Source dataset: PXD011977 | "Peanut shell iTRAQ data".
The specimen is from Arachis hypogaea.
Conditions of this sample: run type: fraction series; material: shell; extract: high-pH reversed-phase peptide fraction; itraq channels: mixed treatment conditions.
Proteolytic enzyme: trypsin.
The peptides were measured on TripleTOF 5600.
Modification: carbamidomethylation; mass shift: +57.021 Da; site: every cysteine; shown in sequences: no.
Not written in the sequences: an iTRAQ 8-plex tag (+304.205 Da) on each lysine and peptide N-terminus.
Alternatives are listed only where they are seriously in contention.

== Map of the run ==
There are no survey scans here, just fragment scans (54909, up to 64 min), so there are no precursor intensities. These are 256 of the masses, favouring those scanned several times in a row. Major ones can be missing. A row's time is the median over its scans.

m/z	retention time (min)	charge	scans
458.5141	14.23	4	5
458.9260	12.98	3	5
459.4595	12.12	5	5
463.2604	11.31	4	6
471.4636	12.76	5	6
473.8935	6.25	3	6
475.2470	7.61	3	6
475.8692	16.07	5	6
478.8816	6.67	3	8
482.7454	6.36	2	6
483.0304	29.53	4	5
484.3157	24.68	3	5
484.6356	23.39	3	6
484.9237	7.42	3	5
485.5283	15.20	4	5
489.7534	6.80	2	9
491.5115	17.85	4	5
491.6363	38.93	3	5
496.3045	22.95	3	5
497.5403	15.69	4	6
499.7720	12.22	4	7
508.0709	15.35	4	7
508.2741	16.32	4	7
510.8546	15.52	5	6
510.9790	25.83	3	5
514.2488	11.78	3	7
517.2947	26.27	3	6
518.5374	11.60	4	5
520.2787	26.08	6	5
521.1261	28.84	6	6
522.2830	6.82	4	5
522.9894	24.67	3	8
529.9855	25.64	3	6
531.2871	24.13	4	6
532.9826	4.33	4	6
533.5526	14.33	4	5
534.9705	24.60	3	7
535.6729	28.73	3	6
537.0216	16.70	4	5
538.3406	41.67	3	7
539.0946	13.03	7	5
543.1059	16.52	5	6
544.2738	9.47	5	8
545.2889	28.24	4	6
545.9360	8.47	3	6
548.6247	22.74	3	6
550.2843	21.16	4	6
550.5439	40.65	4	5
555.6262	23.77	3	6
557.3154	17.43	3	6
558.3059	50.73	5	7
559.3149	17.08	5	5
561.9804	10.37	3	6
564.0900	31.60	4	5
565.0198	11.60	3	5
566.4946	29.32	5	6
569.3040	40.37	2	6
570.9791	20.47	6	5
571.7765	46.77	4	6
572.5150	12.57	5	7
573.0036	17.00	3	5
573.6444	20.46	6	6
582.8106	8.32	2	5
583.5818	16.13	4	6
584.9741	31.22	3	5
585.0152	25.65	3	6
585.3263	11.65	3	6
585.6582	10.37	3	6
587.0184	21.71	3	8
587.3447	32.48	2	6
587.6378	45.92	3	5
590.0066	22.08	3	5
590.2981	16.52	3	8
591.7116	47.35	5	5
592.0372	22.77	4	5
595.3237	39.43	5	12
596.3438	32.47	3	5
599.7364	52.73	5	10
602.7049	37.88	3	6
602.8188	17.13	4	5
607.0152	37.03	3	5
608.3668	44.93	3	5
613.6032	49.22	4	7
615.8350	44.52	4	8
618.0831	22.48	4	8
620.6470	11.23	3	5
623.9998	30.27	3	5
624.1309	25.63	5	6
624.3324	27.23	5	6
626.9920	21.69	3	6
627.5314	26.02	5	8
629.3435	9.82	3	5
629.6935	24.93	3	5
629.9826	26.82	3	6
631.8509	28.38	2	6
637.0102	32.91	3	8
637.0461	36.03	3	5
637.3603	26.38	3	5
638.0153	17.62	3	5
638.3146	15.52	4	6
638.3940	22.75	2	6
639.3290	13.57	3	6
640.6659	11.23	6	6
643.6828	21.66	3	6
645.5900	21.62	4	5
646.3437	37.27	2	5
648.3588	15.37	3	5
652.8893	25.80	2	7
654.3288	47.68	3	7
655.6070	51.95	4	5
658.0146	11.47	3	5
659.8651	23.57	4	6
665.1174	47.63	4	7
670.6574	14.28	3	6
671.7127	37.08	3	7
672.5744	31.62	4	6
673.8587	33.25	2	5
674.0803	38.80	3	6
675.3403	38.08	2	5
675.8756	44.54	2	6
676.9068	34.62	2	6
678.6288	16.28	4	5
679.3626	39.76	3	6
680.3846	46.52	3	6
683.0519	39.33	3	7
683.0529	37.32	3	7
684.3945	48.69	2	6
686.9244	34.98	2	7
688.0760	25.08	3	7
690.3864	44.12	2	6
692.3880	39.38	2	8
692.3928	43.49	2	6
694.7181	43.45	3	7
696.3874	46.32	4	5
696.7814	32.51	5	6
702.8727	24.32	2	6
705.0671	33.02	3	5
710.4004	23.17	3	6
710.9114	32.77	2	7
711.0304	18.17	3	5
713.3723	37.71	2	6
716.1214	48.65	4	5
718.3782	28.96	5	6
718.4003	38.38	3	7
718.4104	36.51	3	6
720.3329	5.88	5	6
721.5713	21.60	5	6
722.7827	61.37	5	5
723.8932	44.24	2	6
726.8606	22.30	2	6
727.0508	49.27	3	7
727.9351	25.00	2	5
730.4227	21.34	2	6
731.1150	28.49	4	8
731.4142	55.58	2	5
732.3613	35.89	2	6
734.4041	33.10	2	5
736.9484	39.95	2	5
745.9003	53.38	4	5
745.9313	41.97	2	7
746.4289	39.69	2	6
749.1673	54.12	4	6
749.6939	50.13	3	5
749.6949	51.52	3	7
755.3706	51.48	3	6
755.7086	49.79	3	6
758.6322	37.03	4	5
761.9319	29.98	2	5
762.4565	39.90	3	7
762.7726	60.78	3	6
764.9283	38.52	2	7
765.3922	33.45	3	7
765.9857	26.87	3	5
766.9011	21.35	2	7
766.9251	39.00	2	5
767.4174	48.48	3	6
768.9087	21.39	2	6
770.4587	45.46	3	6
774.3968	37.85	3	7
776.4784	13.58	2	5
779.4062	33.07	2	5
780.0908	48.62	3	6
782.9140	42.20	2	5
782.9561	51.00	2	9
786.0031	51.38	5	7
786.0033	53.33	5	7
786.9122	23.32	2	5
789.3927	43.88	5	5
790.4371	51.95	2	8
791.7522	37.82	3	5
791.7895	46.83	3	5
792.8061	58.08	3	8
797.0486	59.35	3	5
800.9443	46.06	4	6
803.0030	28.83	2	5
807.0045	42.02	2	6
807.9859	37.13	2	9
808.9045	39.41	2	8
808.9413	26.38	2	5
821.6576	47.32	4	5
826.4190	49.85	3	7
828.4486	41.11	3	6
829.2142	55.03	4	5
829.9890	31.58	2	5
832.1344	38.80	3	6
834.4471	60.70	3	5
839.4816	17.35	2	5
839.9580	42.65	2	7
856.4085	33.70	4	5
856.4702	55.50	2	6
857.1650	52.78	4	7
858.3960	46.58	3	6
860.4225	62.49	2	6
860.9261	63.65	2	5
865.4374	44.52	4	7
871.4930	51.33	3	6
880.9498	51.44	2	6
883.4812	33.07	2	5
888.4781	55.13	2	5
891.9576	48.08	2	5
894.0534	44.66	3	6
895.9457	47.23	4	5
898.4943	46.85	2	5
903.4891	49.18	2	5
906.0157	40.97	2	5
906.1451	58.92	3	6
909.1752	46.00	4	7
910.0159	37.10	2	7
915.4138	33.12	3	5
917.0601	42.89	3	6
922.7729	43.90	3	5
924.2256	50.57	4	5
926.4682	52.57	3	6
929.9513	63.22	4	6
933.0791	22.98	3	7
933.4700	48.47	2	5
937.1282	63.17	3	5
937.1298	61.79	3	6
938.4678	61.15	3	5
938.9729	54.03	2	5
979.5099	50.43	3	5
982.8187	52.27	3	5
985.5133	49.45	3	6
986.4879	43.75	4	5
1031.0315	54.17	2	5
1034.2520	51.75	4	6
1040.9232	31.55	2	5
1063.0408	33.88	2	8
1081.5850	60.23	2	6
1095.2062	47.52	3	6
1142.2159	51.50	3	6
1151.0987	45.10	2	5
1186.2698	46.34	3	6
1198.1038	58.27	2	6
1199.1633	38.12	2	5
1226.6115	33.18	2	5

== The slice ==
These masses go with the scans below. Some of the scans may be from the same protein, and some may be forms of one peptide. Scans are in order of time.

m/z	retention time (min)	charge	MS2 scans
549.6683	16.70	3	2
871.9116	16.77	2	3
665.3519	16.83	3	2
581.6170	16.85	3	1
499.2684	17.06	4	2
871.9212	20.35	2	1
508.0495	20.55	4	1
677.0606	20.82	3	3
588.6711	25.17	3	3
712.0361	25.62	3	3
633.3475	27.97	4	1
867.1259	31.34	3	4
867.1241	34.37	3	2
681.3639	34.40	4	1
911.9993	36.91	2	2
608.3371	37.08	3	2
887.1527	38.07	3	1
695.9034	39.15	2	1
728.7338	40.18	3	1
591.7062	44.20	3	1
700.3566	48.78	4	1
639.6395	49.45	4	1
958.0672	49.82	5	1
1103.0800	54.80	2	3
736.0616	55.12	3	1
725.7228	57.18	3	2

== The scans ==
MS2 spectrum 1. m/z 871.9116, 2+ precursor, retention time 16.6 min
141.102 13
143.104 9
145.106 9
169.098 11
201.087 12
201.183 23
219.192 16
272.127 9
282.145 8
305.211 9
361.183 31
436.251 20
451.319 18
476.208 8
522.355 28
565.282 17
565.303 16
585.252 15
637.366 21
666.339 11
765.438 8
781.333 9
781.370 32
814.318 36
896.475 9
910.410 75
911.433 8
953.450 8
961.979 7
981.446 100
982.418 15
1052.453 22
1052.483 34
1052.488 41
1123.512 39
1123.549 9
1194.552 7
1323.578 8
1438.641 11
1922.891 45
Top candidate: SSEFEAAIQN[+0.9840]GER
Probability: 40%
Peak identities: y3 = 361.183, cleaved tag = 305.211, y4 = 476.208

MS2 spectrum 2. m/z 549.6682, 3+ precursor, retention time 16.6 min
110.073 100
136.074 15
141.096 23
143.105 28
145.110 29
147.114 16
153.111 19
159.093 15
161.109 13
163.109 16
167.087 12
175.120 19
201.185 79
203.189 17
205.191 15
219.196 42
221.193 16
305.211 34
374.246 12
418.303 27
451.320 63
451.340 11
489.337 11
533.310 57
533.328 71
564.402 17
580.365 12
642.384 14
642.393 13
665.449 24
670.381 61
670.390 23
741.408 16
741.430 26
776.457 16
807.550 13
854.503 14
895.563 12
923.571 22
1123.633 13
Top candidate: IDHALQTIK
Probability: 99%
Peak identities: H immonium = 110.073, b2 = 533.328, y1 = 451.320, b3 = 670.381, b7-H2O++ = 533.310, cleaved tag = 305.211, b1 = 418.303, b4 = 741.430, y3 = 665.449, y2 = 564.402, a3 = 642.384, b5 = 854.503

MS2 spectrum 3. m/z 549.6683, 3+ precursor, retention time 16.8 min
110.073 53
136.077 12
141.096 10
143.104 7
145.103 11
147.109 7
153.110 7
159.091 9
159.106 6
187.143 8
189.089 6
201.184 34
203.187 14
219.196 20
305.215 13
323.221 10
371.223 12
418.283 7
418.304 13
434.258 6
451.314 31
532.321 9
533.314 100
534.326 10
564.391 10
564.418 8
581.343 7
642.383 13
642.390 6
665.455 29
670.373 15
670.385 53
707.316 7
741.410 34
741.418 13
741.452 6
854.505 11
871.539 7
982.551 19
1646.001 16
The same precursor as scan 2 and at about the same time. The peaks in common include that scan's b1, b3, b4, b5, y1 and y3.
Top candidate: IDHALQTIK
Probability: 99%
Peak identities: b2 = 533.314, H immonium = 110.073, b3 = 670.385, y1 = 451.314, y3 = 665.455, b6 = 982.551, cleaved tag = 305.215, b1 = 418.304, b4 = 741.418, b5 = 854.505, a3 = 642.390

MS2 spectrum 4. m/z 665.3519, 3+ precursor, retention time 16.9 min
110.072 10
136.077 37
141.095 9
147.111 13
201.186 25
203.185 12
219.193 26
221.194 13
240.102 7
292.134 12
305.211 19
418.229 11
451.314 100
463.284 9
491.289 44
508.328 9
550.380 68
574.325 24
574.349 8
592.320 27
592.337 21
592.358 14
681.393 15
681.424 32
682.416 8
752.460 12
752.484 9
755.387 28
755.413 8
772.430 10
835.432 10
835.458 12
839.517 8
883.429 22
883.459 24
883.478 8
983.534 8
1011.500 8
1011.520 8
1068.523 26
Top candidate: WTYQQGSSAMVK
Probability: 99%
Peak identities: y1 = 451.314, y2 = 550.380, b1 = 491.289, Y immonium = 136.077, y3 = 681.424, b6 = 1068.523, b4 = 883.459, b2-H2O = 574.325, b2 = 592.337, cleaved tag = 305.211, y4 = 752.460, y7 = 983.534, b5 = 1011.520, b3 = 755.413

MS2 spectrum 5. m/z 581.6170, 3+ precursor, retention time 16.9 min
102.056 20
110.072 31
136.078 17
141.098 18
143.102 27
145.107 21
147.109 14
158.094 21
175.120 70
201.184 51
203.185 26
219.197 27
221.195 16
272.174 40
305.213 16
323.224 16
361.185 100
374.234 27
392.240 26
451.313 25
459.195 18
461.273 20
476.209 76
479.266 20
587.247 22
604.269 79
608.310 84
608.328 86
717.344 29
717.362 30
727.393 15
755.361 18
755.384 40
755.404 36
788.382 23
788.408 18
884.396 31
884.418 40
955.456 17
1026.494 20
Top candidate: SSEFEAAIQN[+0.9840]GER
Probability: 98%
Peak identities: y3 = 361.185, b3 = 608.328, y5 = 604.269, y4 = 476.209, y1 = 175.120, b4 = 755.384, b5 = 884.418, y6 = 717.344, b1 = 392.240, y7 = 788.382, y5-NH3 = 587.247, y1-NH3 = 158.094, b2-H2O = 461.273, b7 = 1026.494, b2 = 479.266, b6 = 955.456, cleaved tag = 305.213, a4 = 727.393

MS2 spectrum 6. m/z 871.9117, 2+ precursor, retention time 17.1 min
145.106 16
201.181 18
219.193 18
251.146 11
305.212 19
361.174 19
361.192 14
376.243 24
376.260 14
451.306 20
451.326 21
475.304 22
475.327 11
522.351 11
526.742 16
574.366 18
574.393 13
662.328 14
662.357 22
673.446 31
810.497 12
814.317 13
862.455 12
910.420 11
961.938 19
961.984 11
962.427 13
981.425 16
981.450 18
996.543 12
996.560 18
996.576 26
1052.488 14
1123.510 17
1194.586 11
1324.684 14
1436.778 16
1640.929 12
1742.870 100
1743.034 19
Top candidate: SSEFEAAIQN[+0.9840]GER
Probability: 30%
Alternative assignments: SSEFEAAIQ[+0.9840]NGER [5%]
The site of the modification is ambiguous.
Peak identities for the leading candidate: cleaved tag = 305.212

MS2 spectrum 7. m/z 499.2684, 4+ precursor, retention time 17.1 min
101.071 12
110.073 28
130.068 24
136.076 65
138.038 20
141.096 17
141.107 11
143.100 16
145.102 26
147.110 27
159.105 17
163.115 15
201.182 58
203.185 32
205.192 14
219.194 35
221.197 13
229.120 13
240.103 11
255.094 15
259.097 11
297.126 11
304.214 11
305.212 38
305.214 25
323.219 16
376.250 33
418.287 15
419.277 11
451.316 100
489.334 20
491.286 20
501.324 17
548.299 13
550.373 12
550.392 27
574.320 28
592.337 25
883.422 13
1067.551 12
Same neutral mass as scan 4, in a different charge state and at about the same time. Recurring here: that scan's b1, b2, y1 and y2.
Top candidate: WTYQQGSSAMVK
Probability: 90%
Peak identities: y1 = 451.316, Y immonium = 136.076, cleaved tag = 305.212, b2-H2O = 574.320, y2 = 550.392, b2 = 592.337, b1 = 491.286, Q immonium = 101.071

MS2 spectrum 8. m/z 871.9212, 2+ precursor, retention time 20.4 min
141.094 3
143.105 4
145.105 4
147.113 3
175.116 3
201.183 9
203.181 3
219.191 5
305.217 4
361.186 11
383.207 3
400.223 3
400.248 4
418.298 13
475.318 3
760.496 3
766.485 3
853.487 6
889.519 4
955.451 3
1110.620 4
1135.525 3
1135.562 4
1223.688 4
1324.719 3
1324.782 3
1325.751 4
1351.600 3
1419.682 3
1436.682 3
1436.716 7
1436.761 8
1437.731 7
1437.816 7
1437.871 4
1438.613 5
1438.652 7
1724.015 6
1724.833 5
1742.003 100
Same neutral mass as scan 5, at another charge, but 4 min later. Shared peaks include scan 5's b6, y1 and y3.
Top candidate: SSEFEAAIQN[+0.9840]GER
Probability: 55%
Peak identities: y3 = 361.186, y12 = 1351.600, y1 = 175.116, b6 = 955.451, y10 = 1135.525

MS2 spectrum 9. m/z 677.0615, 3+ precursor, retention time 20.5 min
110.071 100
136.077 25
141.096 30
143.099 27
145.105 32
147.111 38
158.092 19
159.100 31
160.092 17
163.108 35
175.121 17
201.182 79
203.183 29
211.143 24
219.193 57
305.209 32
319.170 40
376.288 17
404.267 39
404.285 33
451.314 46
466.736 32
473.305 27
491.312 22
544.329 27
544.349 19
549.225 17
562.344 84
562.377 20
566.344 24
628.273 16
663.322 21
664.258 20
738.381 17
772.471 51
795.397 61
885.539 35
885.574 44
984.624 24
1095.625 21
Top candidate: VSAPLLVIHGGDDK
Probability: 99%
Peak identities: H immonium = 110.071, b3 = 562.344, y5 = 795.397, b5 = 772.471, y1 = 451.314, b6 = 885.574, b1 = 404.285, y6++ = 466.736, cleaved tag = 305.209, b2-H2O = 473.305, y2 = 566.344, b7 = 984.624, b2 = 491.312, b3-H2O = 544.349, y4 = 738.381, a1 = 376.288

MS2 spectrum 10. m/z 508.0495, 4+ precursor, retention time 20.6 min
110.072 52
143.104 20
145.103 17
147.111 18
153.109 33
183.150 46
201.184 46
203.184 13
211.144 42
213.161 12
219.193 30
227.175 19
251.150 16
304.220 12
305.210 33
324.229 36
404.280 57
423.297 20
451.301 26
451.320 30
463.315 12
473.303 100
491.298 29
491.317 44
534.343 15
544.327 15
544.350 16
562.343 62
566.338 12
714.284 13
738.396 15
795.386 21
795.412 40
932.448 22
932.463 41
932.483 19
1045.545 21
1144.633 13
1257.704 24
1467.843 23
The same neutral mass as scan 9, at another charge and at about the same time. The peaks in common include scan 9's b1, b2, b3, y1, y2, y4 and y5.
Top candidate: VSAPLLVIHGGDDK
Probability: 99%
Peak identities: b2-H2O = 473.303, b3 = 562.343, b1 = 404.280, H immonium = 110.072, int PL-CO = 183.150, b2 = 491.317, int PL = 211.144, y5 = 795.412, int PLL = 324.229, cleaved tag = 305.210, y1 = 451.320, y9 = 1257.704, y11 = 1467.843, y7 = 1045.545, int PLLV = 423.297, y6 = 932.483, int LL = 227.175, b3-H2O = 544.350, int IH = 251.150, y4 = 738.396, y8 = 1144.633, y2 = 566.338, int LV = 213.161, a2 = 463.315

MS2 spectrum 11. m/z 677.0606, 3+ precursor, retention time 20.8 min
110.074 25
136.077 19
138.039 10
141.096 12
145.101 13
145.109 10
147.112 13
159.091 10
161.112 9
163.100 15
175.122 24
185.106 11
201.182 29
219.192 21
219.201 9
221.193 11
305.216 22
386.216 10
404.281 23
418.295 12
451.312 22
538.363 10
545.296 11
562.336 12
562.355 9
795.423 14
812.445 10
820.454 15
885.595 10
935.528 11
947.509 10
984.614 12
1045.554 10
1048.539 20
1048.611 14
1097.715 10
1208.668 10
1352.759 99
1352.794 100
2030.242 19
The same precursor as scan 9 and at about the same time. Shared peaks include that scan's b1, b3 and y1.
Top candidate: VSAPLLVIHGGDDK
Probability: 90%
Peak identities: y10-H2O = 1352.794, H immonium = 110.074, b1 = 404.281, y1 = 451.312, y5 = 795.423, b8 = 1097.715, y7 = 1045.554, b3 = 562.355

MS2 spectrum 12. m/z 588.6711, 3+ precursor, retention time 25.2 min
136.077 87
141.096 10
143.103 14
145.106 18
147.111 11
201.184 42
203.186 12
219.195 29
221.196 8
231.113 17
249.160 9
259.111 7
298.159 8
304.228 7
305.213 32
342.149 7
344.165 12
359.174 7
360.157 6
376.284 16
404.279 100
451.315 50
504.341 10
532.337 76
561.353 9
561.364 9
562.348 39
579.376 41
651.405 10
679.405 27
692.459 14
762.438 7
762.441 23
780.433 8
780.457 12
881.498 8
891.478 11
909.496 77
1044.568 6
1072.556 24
Top candidate: VQFTEYIQK
Probability: 99%
Peak identities: b1 = 404.279, Y immonium = 136.077, b5 = 909.496, b2 = 532.337, y1 = 451.315, y2 = 579.376, y2-NH3 = 562.348, cleaved tag = 305.213, b3 = 679.405, b6 = 1072.556, b4-H2O = 762.441, a1 = 376.284, y3 = 692.459, b4 = 780.457, b5-H2O = 891.478, a2 = 504.341, a3 = 651.405, y2-H2O = 561.364, a5 = 881.498, a6 = 1044.568

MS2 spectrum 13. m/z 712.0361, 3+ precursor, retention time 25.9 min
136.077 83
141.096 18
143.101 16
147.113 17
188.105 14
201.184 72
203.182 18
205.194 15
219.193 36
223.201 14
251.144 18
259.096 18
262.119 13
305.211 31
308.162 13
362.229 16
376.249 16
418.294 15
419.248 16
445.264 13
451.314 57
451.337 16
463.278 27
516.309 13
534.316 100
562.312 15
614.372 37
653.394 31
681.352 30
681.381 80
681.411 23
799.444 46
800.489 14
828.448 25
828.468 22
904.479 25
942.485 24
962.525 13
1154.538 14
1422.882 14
Top candidate: GTAFFNETYGQYK
Probability: 99%
Peak identities: b3 = 534.316, Y immonium = 136.077, b4 = 681.381, y1 = 451.314, y4 = 799.444, y2 = 614.372, cleaved tag = 305.211, b2 = 463.278, b5 = 828.448, b6 = 942.485, b1 = 362.229, b2-H2O = 445.264, y5 = 962.525, b3-H2O = 516.309

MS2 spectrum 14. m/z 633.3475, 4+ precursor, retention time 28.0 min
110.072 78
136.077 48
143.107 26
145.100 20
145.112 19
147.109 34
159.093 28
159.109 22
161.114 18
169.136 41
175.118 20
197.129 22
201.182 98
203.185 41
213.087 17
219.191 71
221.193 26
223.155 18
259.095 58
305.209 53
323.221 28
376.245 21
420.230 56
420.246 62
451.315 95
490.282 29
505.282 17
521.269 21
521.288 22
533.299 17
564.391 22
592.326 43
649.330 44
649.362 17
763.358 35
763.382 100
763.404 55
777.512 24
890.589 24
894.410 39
Top candidate: DTAGNMVDPVAQHIVNLK
Probability: 90%
Peak identities: b5 = 763.382, y1 = 451.315, H immonium = 110.072, b1 = 420.246, cleaved tag = 305.209, b3 = 592.326, y4 = 777.512, y5 = 890.589, b2 = 521.288, y2 = 564.391

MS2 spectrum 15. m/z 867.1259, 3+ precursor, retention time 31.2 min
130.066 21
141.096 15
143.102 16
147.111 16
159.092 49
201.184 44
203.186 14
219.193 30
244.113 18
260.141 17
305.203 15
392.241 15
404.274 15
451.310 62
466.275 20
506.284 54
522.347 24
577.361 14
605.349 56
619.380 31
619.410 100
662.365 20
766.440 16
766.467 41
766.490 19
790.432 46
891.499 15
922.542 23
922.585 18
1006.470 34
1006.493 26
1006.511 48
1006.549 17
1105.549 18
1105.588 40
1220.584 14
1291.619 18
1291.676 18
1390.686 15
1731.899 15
Top candidate: SNVGQTDVN[+0.9840]AVTWGVFPAK
Probability: 99%
Peak identities: y3 = 619.410, y1 = 451.310, b3 = 605.349, b2 = 506.284, W immonium = 159.092, b7 = 1006.511, b5 = 790.432, y4 = 766.467, b8 = 1105.588, y2 = 522.347, y6 = 922.542, b4 = 662.365, b10 = 1291.619, b1 = 392.241, b6 = 891.499, b11 = 1390.686, b9 = 1220.584, a3 = 577.361

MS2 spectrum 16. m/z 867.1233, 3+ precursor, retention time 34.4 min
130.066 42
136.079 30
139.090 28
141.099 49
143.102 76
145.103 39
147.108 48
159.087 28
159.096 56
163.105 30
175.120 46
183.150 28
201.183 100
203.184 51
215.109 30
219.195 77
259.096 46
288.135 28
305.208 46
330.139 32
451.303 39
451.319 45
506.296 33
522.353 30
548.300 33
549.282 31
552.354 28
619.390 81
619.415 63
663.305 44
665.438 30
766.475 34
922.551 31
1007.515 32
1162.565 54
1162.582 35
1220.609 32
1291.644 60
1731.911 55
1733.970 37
The same precursor as scan 15, but 3 min later. Shared peaks include scan 15's b2, b9, b10, y1, y2, y3, y4 and y6.
Top candidate: SNVGQTDVN[+0.9840]AVTWGVFPAK
Probability: 75%
Alternative assignments: SNVGQ[+0.9840]TDVNAVTWGVFPAK [5%]; SN[+0.9840]VGQTDVNAVTWGVFPAK [5%]
The site of the modification is ambiguous.
Peak identities for the leading candidate: y3 = 619.415, b10 = 1291.644, y1 = 451.319, y4 = 766.475, b2 = 506.296, b9 = 1220.609, y6 = 922.551, y2 = 522.353

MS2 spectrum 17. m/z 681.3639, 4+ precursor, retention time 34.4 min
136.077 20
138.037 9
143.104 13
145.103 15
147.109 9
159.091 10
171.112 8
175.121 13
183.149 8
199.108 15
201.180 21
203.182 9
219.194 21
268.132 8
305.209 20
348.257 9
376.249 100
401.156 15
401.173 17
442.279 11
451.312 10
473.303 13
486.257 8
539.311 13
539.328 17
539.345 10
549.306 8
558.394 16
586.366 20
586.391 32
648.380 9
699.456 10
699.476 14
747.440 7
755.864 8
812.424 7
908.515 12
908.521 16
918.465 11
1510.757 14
Top candidate: APILPTSDLPENFDWRDK
Probability: 90%
Peak identities: b1 = 376.249, b3 = 586.391, y4 = 908.521, a3 = 558.394, y9 = 1510.757, b4 = 699.476, b2 = 473.303, W immonium = 159.091, y1 = 451.312, a1 = 348.257, y10++ = 812.424

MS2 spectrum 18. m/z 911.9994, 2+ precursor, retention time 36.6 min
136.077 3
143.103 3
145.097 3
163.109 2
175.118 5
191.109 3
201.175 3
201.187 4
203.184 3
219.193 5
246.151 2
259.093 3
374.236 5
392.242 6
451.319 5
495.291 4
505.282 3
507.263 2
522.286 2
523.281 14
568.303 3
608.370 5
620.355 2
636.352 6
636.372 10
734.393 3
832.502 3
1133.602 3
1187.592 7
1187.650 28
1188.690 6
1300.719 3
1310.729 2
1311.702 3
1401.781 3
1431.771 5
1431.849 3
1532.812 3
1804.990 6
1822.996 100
Top candidate: SMLPVSGINIAFNR
Probability: 99%
Peak identities: parent = 1822.996, y11 = 1187.650, b2 = 523.281, b3 = 636.372, b1 = 392.242, y1 = 175.118, a3 = 608.370, y13 = 1431.771, a2 = 495.291, y6 = 734.393, y12 = 1300.719, b2-H2O = 505.282, int PVSGIN = 568.303, b5 = 832.502, y5 = 620.355, y4 = 507.263

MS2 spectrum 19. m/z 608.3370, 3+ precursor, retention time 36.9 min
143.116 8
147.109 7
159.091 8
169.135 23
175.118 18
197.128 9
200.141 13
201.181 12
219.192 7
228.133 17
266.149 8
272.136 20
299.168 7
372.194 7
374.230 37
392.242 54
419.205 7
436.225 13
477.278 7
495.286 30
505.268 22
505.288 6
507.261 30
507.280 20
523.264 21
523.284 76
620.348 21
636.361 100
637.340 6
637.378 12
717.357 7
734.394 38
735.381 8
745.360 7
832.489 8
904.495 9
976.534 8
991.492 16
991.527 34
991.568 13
The same neutral mass as scan 18, in a different charge state and at about the same time. The peaks in common include that scan's b1, b2, b3, b5, y1, y4, y5 and y6.
Top candidate: SMLPVSGINIAFNR
Probability: 99%
Peak identities: b3 = 636.361, b2 = 523.284, b1 = 392.242, y6 = 734.394, y9 = 991.527, a2 = 495.286, y4 = 507.261, int PV-CO = 169.135, b2-H2O = 505.268, y5 = 620.348, y2-NH3 = 272.136, y1 = 175.118, int IN = 228.133, y3 = 436.225, int PV = 197.128, y8 = 904.495, b5 = 832.489, b7 = 976.534, int NIA = 299.168, y6-NH3 = 717.357, y3-NH3 = 419.205

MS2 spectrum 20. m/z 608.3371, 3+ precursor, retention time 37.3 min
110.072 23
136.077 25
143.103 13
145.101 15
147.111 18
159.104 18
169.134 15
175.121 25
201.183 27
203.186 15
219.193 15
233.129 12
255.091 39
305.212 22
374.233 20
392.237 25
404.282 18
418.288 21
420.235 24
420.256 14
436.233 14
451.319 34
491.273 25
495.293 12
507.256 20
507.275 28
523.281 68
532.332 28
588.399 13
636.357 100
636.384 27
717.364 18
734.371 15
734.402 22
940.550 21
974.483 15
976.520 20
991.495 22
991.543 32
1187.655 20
The same precursor as scan 19 and at about the same time. Recurring here: scan 19's b1, b2, b3, y1, y3, y6 and y9.
Top candidate: SMLPVSGINIAFNR
Probability: 99%
Peak identities: b3 = 636.357, b2 = 523.281, y9 = 991.543, y4 = 507.275, b1 = 392.237, y1 = 175.121, cleaved tag = 305.212, y6 = 734.402, y11 = 1187.655, y6-NH3 = 717.364, y3 = 436.233, a2 = 495.293

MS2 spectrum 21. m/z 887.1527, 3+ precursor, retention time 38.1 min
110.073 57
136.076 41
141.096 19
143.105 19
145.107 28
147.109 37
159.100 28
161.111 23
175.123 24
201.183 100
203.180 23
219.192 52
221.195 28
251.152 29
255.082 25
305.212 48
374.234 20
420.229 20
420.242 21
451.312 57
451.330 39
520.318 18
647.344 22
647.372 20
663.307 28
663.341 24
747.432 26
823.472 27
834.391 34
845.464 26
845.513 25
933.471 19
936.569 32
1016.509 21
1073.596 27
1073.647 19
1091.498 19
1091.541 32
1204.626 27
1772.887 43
Top candidate: DQDGNVTGLIGVLHLEGSVK
Probability: 90%
Peak identities: H immonium = 110.073, y1 = 451.312, cleaved tag = 305.212, b5 = 834.391, b8 = 1091.541, y6 = 936.569, y5 = 823.472, b9 = 1204.626, y19+++ = 747.432, b3 = 663.341, b1 = 420.242, b7-H2O = 1016.509, y7 = 1073.647, b6 = 933.471

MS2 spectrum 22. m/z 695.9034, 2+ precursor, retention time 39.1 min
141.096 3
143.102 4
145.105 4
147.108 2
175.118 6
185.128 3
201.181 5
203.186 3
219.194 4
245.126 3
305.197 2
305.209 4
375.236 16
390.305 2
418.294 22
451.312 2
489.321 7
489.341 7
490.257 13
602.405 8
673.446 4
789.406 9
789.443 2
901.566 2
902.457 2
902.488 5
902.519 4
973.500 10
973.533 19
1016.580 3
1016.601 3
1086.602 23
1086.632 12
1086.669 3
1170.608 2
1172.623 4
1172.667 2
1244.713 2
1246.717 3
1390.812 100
Top candidate: LAIAIN[+0.9840]DLSR
Probability: 99%
Peak identities: parent = 1390.812, b1 = 418.294, y9 = 973.533, y3 = 375.236, y4 = 490.257, y7 = 789.406, b2 = 489.341, y1 = 175.118, y8 = 902.488, b4 = 673.446, cleaved tag = 305.209, y2-NH3 = 245.126, b7 = 1016.601, a1 = 390.305, b6 = 901.566

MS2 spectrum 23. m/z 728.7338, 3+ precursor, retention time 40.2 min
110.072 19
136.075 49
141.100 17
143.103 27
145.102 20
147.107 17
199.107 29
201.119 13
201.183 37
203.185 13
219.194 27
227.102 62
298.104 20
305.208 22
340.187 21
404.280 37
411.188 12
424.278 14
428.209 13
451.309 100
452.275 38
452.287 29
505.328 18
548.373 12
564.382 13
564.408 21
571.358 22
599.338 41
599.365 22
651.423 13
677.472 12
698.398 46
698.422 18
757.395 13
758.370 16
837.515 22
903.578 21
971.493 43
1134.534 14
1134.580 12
Top candidate: VTYTSDYFPELLK
Probability: 99%
Peak identities: y1 = 451.309, Y immonium = 136.075, b6 = 971.493, b1 = 404.280, y5++ = 452.287, y2 = 564.408, int PEL = 340.187, y5 = 903.578, b2 = 505.328, b7 = 1134.580

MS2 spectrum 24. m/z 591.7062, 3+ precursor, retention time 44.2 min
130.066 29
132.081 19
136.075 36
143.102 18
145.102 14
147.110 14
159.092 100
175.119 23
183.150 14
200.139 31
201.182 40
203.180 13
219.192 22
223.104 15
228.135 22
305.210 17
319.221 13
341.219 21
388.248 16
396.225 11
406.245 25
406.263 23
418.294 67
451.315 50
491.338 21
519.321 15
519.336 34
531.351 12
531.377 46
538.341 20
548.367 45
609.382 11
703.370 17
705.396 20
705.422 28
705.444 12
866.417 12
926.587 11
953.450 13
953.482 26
Top candidate: IIPLGQWLPK
Probability: 99%
Peak identities: W immonium = 159.092, b1 = 418.294, y1 = 451.315, b2 = 531.377, y2 = 548.367, cleaved tag = 305.210, b6 = 926.587

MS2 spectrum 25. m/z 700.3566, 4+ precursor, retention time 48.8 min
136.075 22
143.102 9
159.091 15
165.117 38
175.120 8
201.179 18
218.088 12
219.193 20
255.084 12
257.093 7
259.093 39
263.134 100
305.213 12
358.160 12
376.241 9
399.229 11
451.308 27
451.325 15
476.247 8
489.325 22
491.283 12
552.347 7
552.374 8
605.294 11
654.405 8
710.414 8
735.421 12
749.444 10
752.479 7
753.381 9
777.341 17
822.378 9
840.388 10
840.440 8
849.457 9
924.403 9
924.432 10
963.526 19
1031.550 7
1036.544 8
Top candidate: WFN[+0.9840]SITEEYGSAINEVTTK
Probability: 60%
Peak identities: Y immonium = 136.075, W immonium = 159.091, y1 = 451.325, cleaved tag = 305.213, b1 = 491.283, b3 = 753.381, y2 = 552.374, b6-H2O = 1036.544, y4 = 752.479

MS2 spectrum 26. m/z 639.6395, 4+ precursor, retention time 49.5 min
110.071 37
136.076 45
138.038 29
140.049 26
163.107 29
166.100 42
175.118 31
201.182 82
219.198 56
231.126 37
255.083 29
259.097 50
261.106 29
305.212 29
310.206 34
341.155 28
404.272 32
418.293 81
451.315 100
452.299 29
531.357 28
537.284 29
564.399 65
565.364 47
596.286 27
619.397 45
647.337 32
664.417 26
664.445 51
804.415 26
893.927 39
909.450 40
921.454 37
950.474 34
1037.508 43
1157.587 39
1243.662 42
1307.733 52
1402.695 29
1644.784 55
Top candidate: HFEQVQVAVPIILNVLK
Probability: 90%
Peak identities: y1 = 451.315, y2 = 564.399, b8 = 1243.662, H immonium = 110.071, b6++ = 537.284, cleaved tag = 305.212

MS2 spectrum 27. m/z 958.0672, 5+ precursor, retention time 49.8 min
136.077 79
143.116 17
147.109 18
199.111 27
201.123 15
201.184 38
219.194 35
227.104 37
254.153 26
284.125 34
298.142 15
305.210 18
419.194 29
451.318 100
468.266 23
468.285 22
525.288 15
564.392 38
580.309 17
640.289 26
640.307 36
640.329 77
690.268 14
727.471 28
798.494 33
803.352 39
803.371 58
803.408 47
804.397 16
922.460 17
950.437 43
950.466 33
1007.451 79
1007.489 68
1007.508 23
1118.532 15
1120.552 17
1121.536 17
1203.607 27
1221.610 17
Top candidate: YGDYFGITVAGYPEAHPDVIGSDGLATPEGYQNDLAYLK via the M+1 peak
Probability: 30%
Alternative assignments: YGDYFGITVAGYPEAHPDVIGSDGLATPEGYQN[+0.9840]DLAYLK [30%]; YGDYFGITVAGYPEAHPDVIGSDGLATPEGYQ[+0.9840]NDLAYLK [10%]
Peak identities for the leading candidate: y1 = 451.318, Y immonium = 136.077, b3 = 640.329, b6 = 1007.489, y2 = 564.392, int PE = 227.104, int PEG = 284.125, b5 = 950.466, y4 = 798.494, y3 = 727.471, b8-H2O = 1203.607, b1 = 468.285, b7 = 1120.552, a5 = 922.460, b8 = 1221.610, int TV = 201.123, b2 = 525.288, int PEA = 298.142

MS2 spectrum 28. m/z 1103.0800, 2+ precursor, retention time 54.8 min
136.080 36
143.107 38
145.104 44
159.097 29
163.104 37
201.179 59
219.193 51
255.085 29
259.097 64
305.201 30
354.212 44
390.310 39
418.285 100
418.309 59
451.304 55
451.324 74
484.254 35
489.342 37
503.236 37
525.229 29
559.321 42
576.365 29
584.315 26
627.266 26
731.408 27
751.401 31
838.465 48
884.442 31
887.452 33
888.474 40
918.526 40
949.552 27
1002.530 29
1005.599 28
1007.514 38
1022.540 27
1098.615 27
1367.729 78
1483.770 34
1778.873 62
Top candidate: LASFDSQFSFVLTSPVR
Probability: 90%
Peak identities: y12 = 1367.729, b5 = 838.465, y3-NH3 = 354.212, y5 = 559.321, y8 = 918.526, b2 = 489.342, b3 = 576.365

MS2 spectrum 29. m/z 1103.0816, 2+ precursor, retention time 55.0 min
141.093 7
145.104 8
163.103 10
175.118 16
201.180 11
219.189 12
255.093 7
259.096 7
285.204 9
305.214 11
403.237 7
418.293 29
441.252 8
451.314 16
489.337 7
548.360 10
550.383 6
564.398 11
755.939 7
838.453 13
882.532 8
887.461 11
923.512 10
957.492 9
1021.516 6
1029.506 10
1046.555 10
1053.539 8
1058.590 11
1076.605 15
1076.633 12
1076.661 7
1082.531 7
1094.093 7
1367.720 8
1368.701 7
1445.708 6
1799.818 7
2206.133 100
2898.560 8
Same precursor as scan 28 and at about the same time. Recurring here: that scan's b2, b5 and y12.
Top candidate: LASFDSQFSFVLTSPVR
Probability: 90%
Peak identities: b1 = 418.293, y1 = 175.118, b5 = 838.453, a3 = 548.360, y12 = 1367.720, b7 = 1053.539, b2 = 489.337, parent-H2O++ = 1094.093

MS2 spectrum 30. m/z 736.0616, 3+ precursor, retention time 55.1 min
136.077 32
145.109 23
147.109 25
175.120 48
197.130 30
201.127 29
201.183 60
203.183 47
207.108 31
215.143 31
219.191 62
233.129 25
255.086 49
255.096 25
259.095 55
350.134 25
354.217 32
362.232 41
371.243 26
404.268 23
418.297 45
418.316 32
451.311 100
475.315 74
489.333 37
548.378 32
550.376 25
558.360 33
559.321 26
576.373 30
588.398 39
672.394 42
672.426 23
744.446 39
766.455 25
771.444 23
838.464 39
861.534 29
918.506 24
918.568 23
Top candidate: LASFDSQFSFVLTSPVR via the M+1 peak
Probability: 98%
Peak identities: y1 = 175.120, b1 = 418.297, y6 = 672.394, b5 = 838.464, b2 = 489.333, b3-H2O = 558.360, a3 = 548.378, y3-NH3 = 354.217, b3 = 576.373, y5 = 559.321, y3 = 371.243, int SFD = 350.134

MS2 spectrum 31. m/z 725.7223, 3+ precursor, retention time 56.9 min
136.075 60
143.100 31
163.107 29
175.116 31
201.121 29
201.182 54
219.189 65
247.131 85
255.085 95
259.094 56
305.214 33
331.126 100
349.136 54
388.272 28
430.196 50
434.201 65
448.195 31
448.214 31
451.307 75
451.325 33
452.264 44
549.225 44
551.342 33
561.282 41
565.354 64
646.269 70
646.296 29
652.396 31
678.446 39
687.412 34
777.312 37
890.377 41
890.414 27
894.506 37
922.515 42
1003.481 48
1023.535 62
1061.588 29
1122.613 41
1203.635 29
Top candidate: FVTIEEVMDEIKN
Probability: 99%
Peak identities: y2 = 565.354, b6 = 1023.535, y5 = 922.515, b7 = 1122.613, y3 = 678.446, b5 = 894.506, b2 = 551.342, b3 = 652.396

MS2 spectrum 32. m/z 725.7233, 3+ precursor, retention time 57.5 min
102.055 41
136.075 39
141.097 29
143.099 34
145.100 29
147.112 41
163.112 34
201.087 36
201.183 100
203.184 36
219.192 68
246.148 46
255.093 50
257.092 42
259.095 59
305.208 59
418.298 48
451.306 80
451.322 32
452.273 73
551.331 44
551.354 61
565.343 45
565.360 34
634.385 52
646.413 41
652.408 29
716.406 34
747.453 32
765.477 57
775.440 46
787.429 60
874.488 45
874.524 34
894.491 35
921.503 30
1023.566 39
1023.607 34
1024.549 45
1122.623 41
Same precursor as scan 31. Recurring here: scan 31's b2, b3, b7 and y2.
Top candidate: FVTIEEVMDEIKN
Probability: 99%
Peak identities: b1 = 452.273, b2 = 551.354, b4 = 765.477, b3-H2O = 634.385, E immonium = 102.055, b7 = 1122.623, b6 = 1023.566, y2 = 565.360, b3 = 652.408

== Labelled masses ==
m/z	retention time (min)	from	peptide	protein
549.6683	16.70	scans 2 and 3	IDHALQTIK	Methylenetetrahydrofolate reductase (A0A445ETR1)
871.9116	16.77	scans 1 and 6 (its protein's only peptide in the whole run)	SSEFEAAIQN[+0.9840]GER (only a guess)	Sec16 Sec23-binding domain-containing protein (A0A445E1Z9), if the peptide is right (rests on one peptide)
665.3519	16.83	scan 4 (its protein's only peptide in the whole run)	WTYQQGSSAMVK	NADP-dependent oxidoreductase domain-containing protein (A0A445D194) (rests on one peptide)
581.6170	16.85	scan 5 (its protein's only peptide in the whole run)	SSEFEAAIQN[+0.9840]GER	Sec16 Sec23-binding domain-containing protein (A0A445E1Z9) (rests on one peptide)
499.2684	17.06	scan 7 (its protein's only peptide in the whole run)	WTYQQGSSAMVK	NADP-dependent oxidoreductase domain-containing protein (A0A445D194) (rests on one peptide)
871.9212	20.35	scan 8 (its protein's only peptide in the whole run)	SSEFEAAIQN[+0.9840]GER (uncertain)	Sec16 Sec23-binding domain-containing protein (A0A445E1Z9), if the peptide is right (rests on one peptide)
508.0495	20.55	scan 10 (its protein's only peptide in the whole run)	VSAPLLVIHGGDDK	Serine aminopeptidase S33 domain-containing protein (A0A445D078) (rests on one peptide)
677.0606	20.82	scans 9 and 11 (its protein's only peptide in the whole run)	VSAPLLVIHGGDDK	Serine aminopeptidase S33 domain-containing protein (A0A445D078) (rests on one peptide)
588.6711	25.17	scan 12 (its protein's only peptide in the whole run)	VQFTEYIQK	Proteasome subunit beta (A0A445DUK2) (rests on one peptide)
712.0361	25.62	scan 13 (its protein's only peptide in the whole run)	GTAFFNETYGQYK	NADP-dependent oxidoreductase domain-containing protein (A0A445AJH5) (rests on one peptide)
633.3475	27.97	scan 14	DTAGNMVDPVAQHIVNLK	UDP-arabinopyranose mutase (A0A445DCU5)
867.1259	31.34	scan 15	SNVGQTDVN[+0.9840]AVTWGVFPAK	Methylenetetrahydrofolate reductase (A0A445ETR1)
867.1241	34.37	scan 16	SNVGQTDVN[+0.9840]AVTWGVFPAK (site uncertain)	Methylenetetrahydrofolate reductase (A0A445ETR1)
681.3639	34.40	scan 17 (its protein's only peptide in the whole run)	APILPTSDLPENFDWRDK	Cysteine proteinase (A0A444YGD5) (rests on one peptide)
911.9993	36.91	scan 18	SMLPVSGINIAFNR	UDP-arabinopyranose mutase (A0A445DCU5)
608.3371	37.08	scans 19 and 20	SMLPVSGINIAFNR	UDP-arabinopyranose mutase (A0A445DCU5)
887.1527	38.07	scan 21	DQDGNVTGLIGVLHLEGSVK	glutamate--tRNA ligase (A0A445BLF5)
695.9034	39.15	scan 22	LAIAIN[+0.9840]DLSR	Uncharacterized protein (A0A444ZYG1)
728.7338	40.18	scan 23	VTYTSDYFPELLK	glutamate--tRNA ligase (A0A445BLF5)
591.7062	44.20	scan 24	IIPLGQWLPK	Uncharacterized protein (A0A444ZYG1)
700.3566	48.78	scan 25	WFN[+0.9840]SITEEYGSAINEVTTK (uncertain)	glutamate--tRNA ligase (A0A445BLF5), if the peptide is right
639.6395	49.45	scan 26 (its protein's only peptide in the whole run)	HFEQVQVAVPIILNVLK	Aberrant root formation protein (A0A444YPZ4) (rests on one peptide)
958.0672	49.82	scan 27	YGDYFGITVAGYPEAHPDVIGSDGLATPEGYQNDLAYLK via the M+1 peak (only a guess)	Methylenetetrahydrofolate reductase (A0A445ETR1), if the peptide is right
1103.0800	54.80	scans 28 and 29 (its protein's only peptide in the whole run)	LASFDSQFSFVLTSPVR	Alpha-methyl-mannoside-specific lectin (A0A444XTG3) (rests on one peptide)
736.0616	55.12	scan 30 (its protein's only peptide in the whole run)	LASFDSQFSFVLTSPVR via the M+1 peak	Alpha-methyl-mannoside-specific lectin (A0A444XTG3) (rests on one peptide)
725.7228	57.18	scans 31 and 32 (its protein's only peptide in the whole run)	FVTIEEVMDEIKN	Gfo/Idh/MocA-like oxidoreductase N-terminal domain-containing protein (A0A445ES06) (rests on one peptide)

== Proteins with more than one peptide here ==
- Scans 2, 3, 15 and 16: 2 peptides of Methylenetetrahydrofolate reductase (Ahy_A01g003736, A0A445ETR1). These scans cover residues 94-102 and 507-525 of its 596 residues. Scan 27 may belong here too.
- Scans 14, 18, 19 and 20: 2 peptides of UDP-arabinopyranose mutase (Ahy_A04g018072, A0A445DCU5). These scans cover residues 107-124 and 199-212 of its 483 residues.
- Scans 21 and 23: 2 peptides of glutamate--tRNA ligase (Ahy_A09g045063, A0A445BLF5). These scans cover residues 873-885 and 1191-1210 of its 1311 residues. Scan 25 may belong here too.
- Scans 22 and 24: 2 peptides of Uncharacterized protein (Ahy_B03g064011, A0A444ZYG1). These scans cover residues 61-70 and 219-228 of its 255 residues.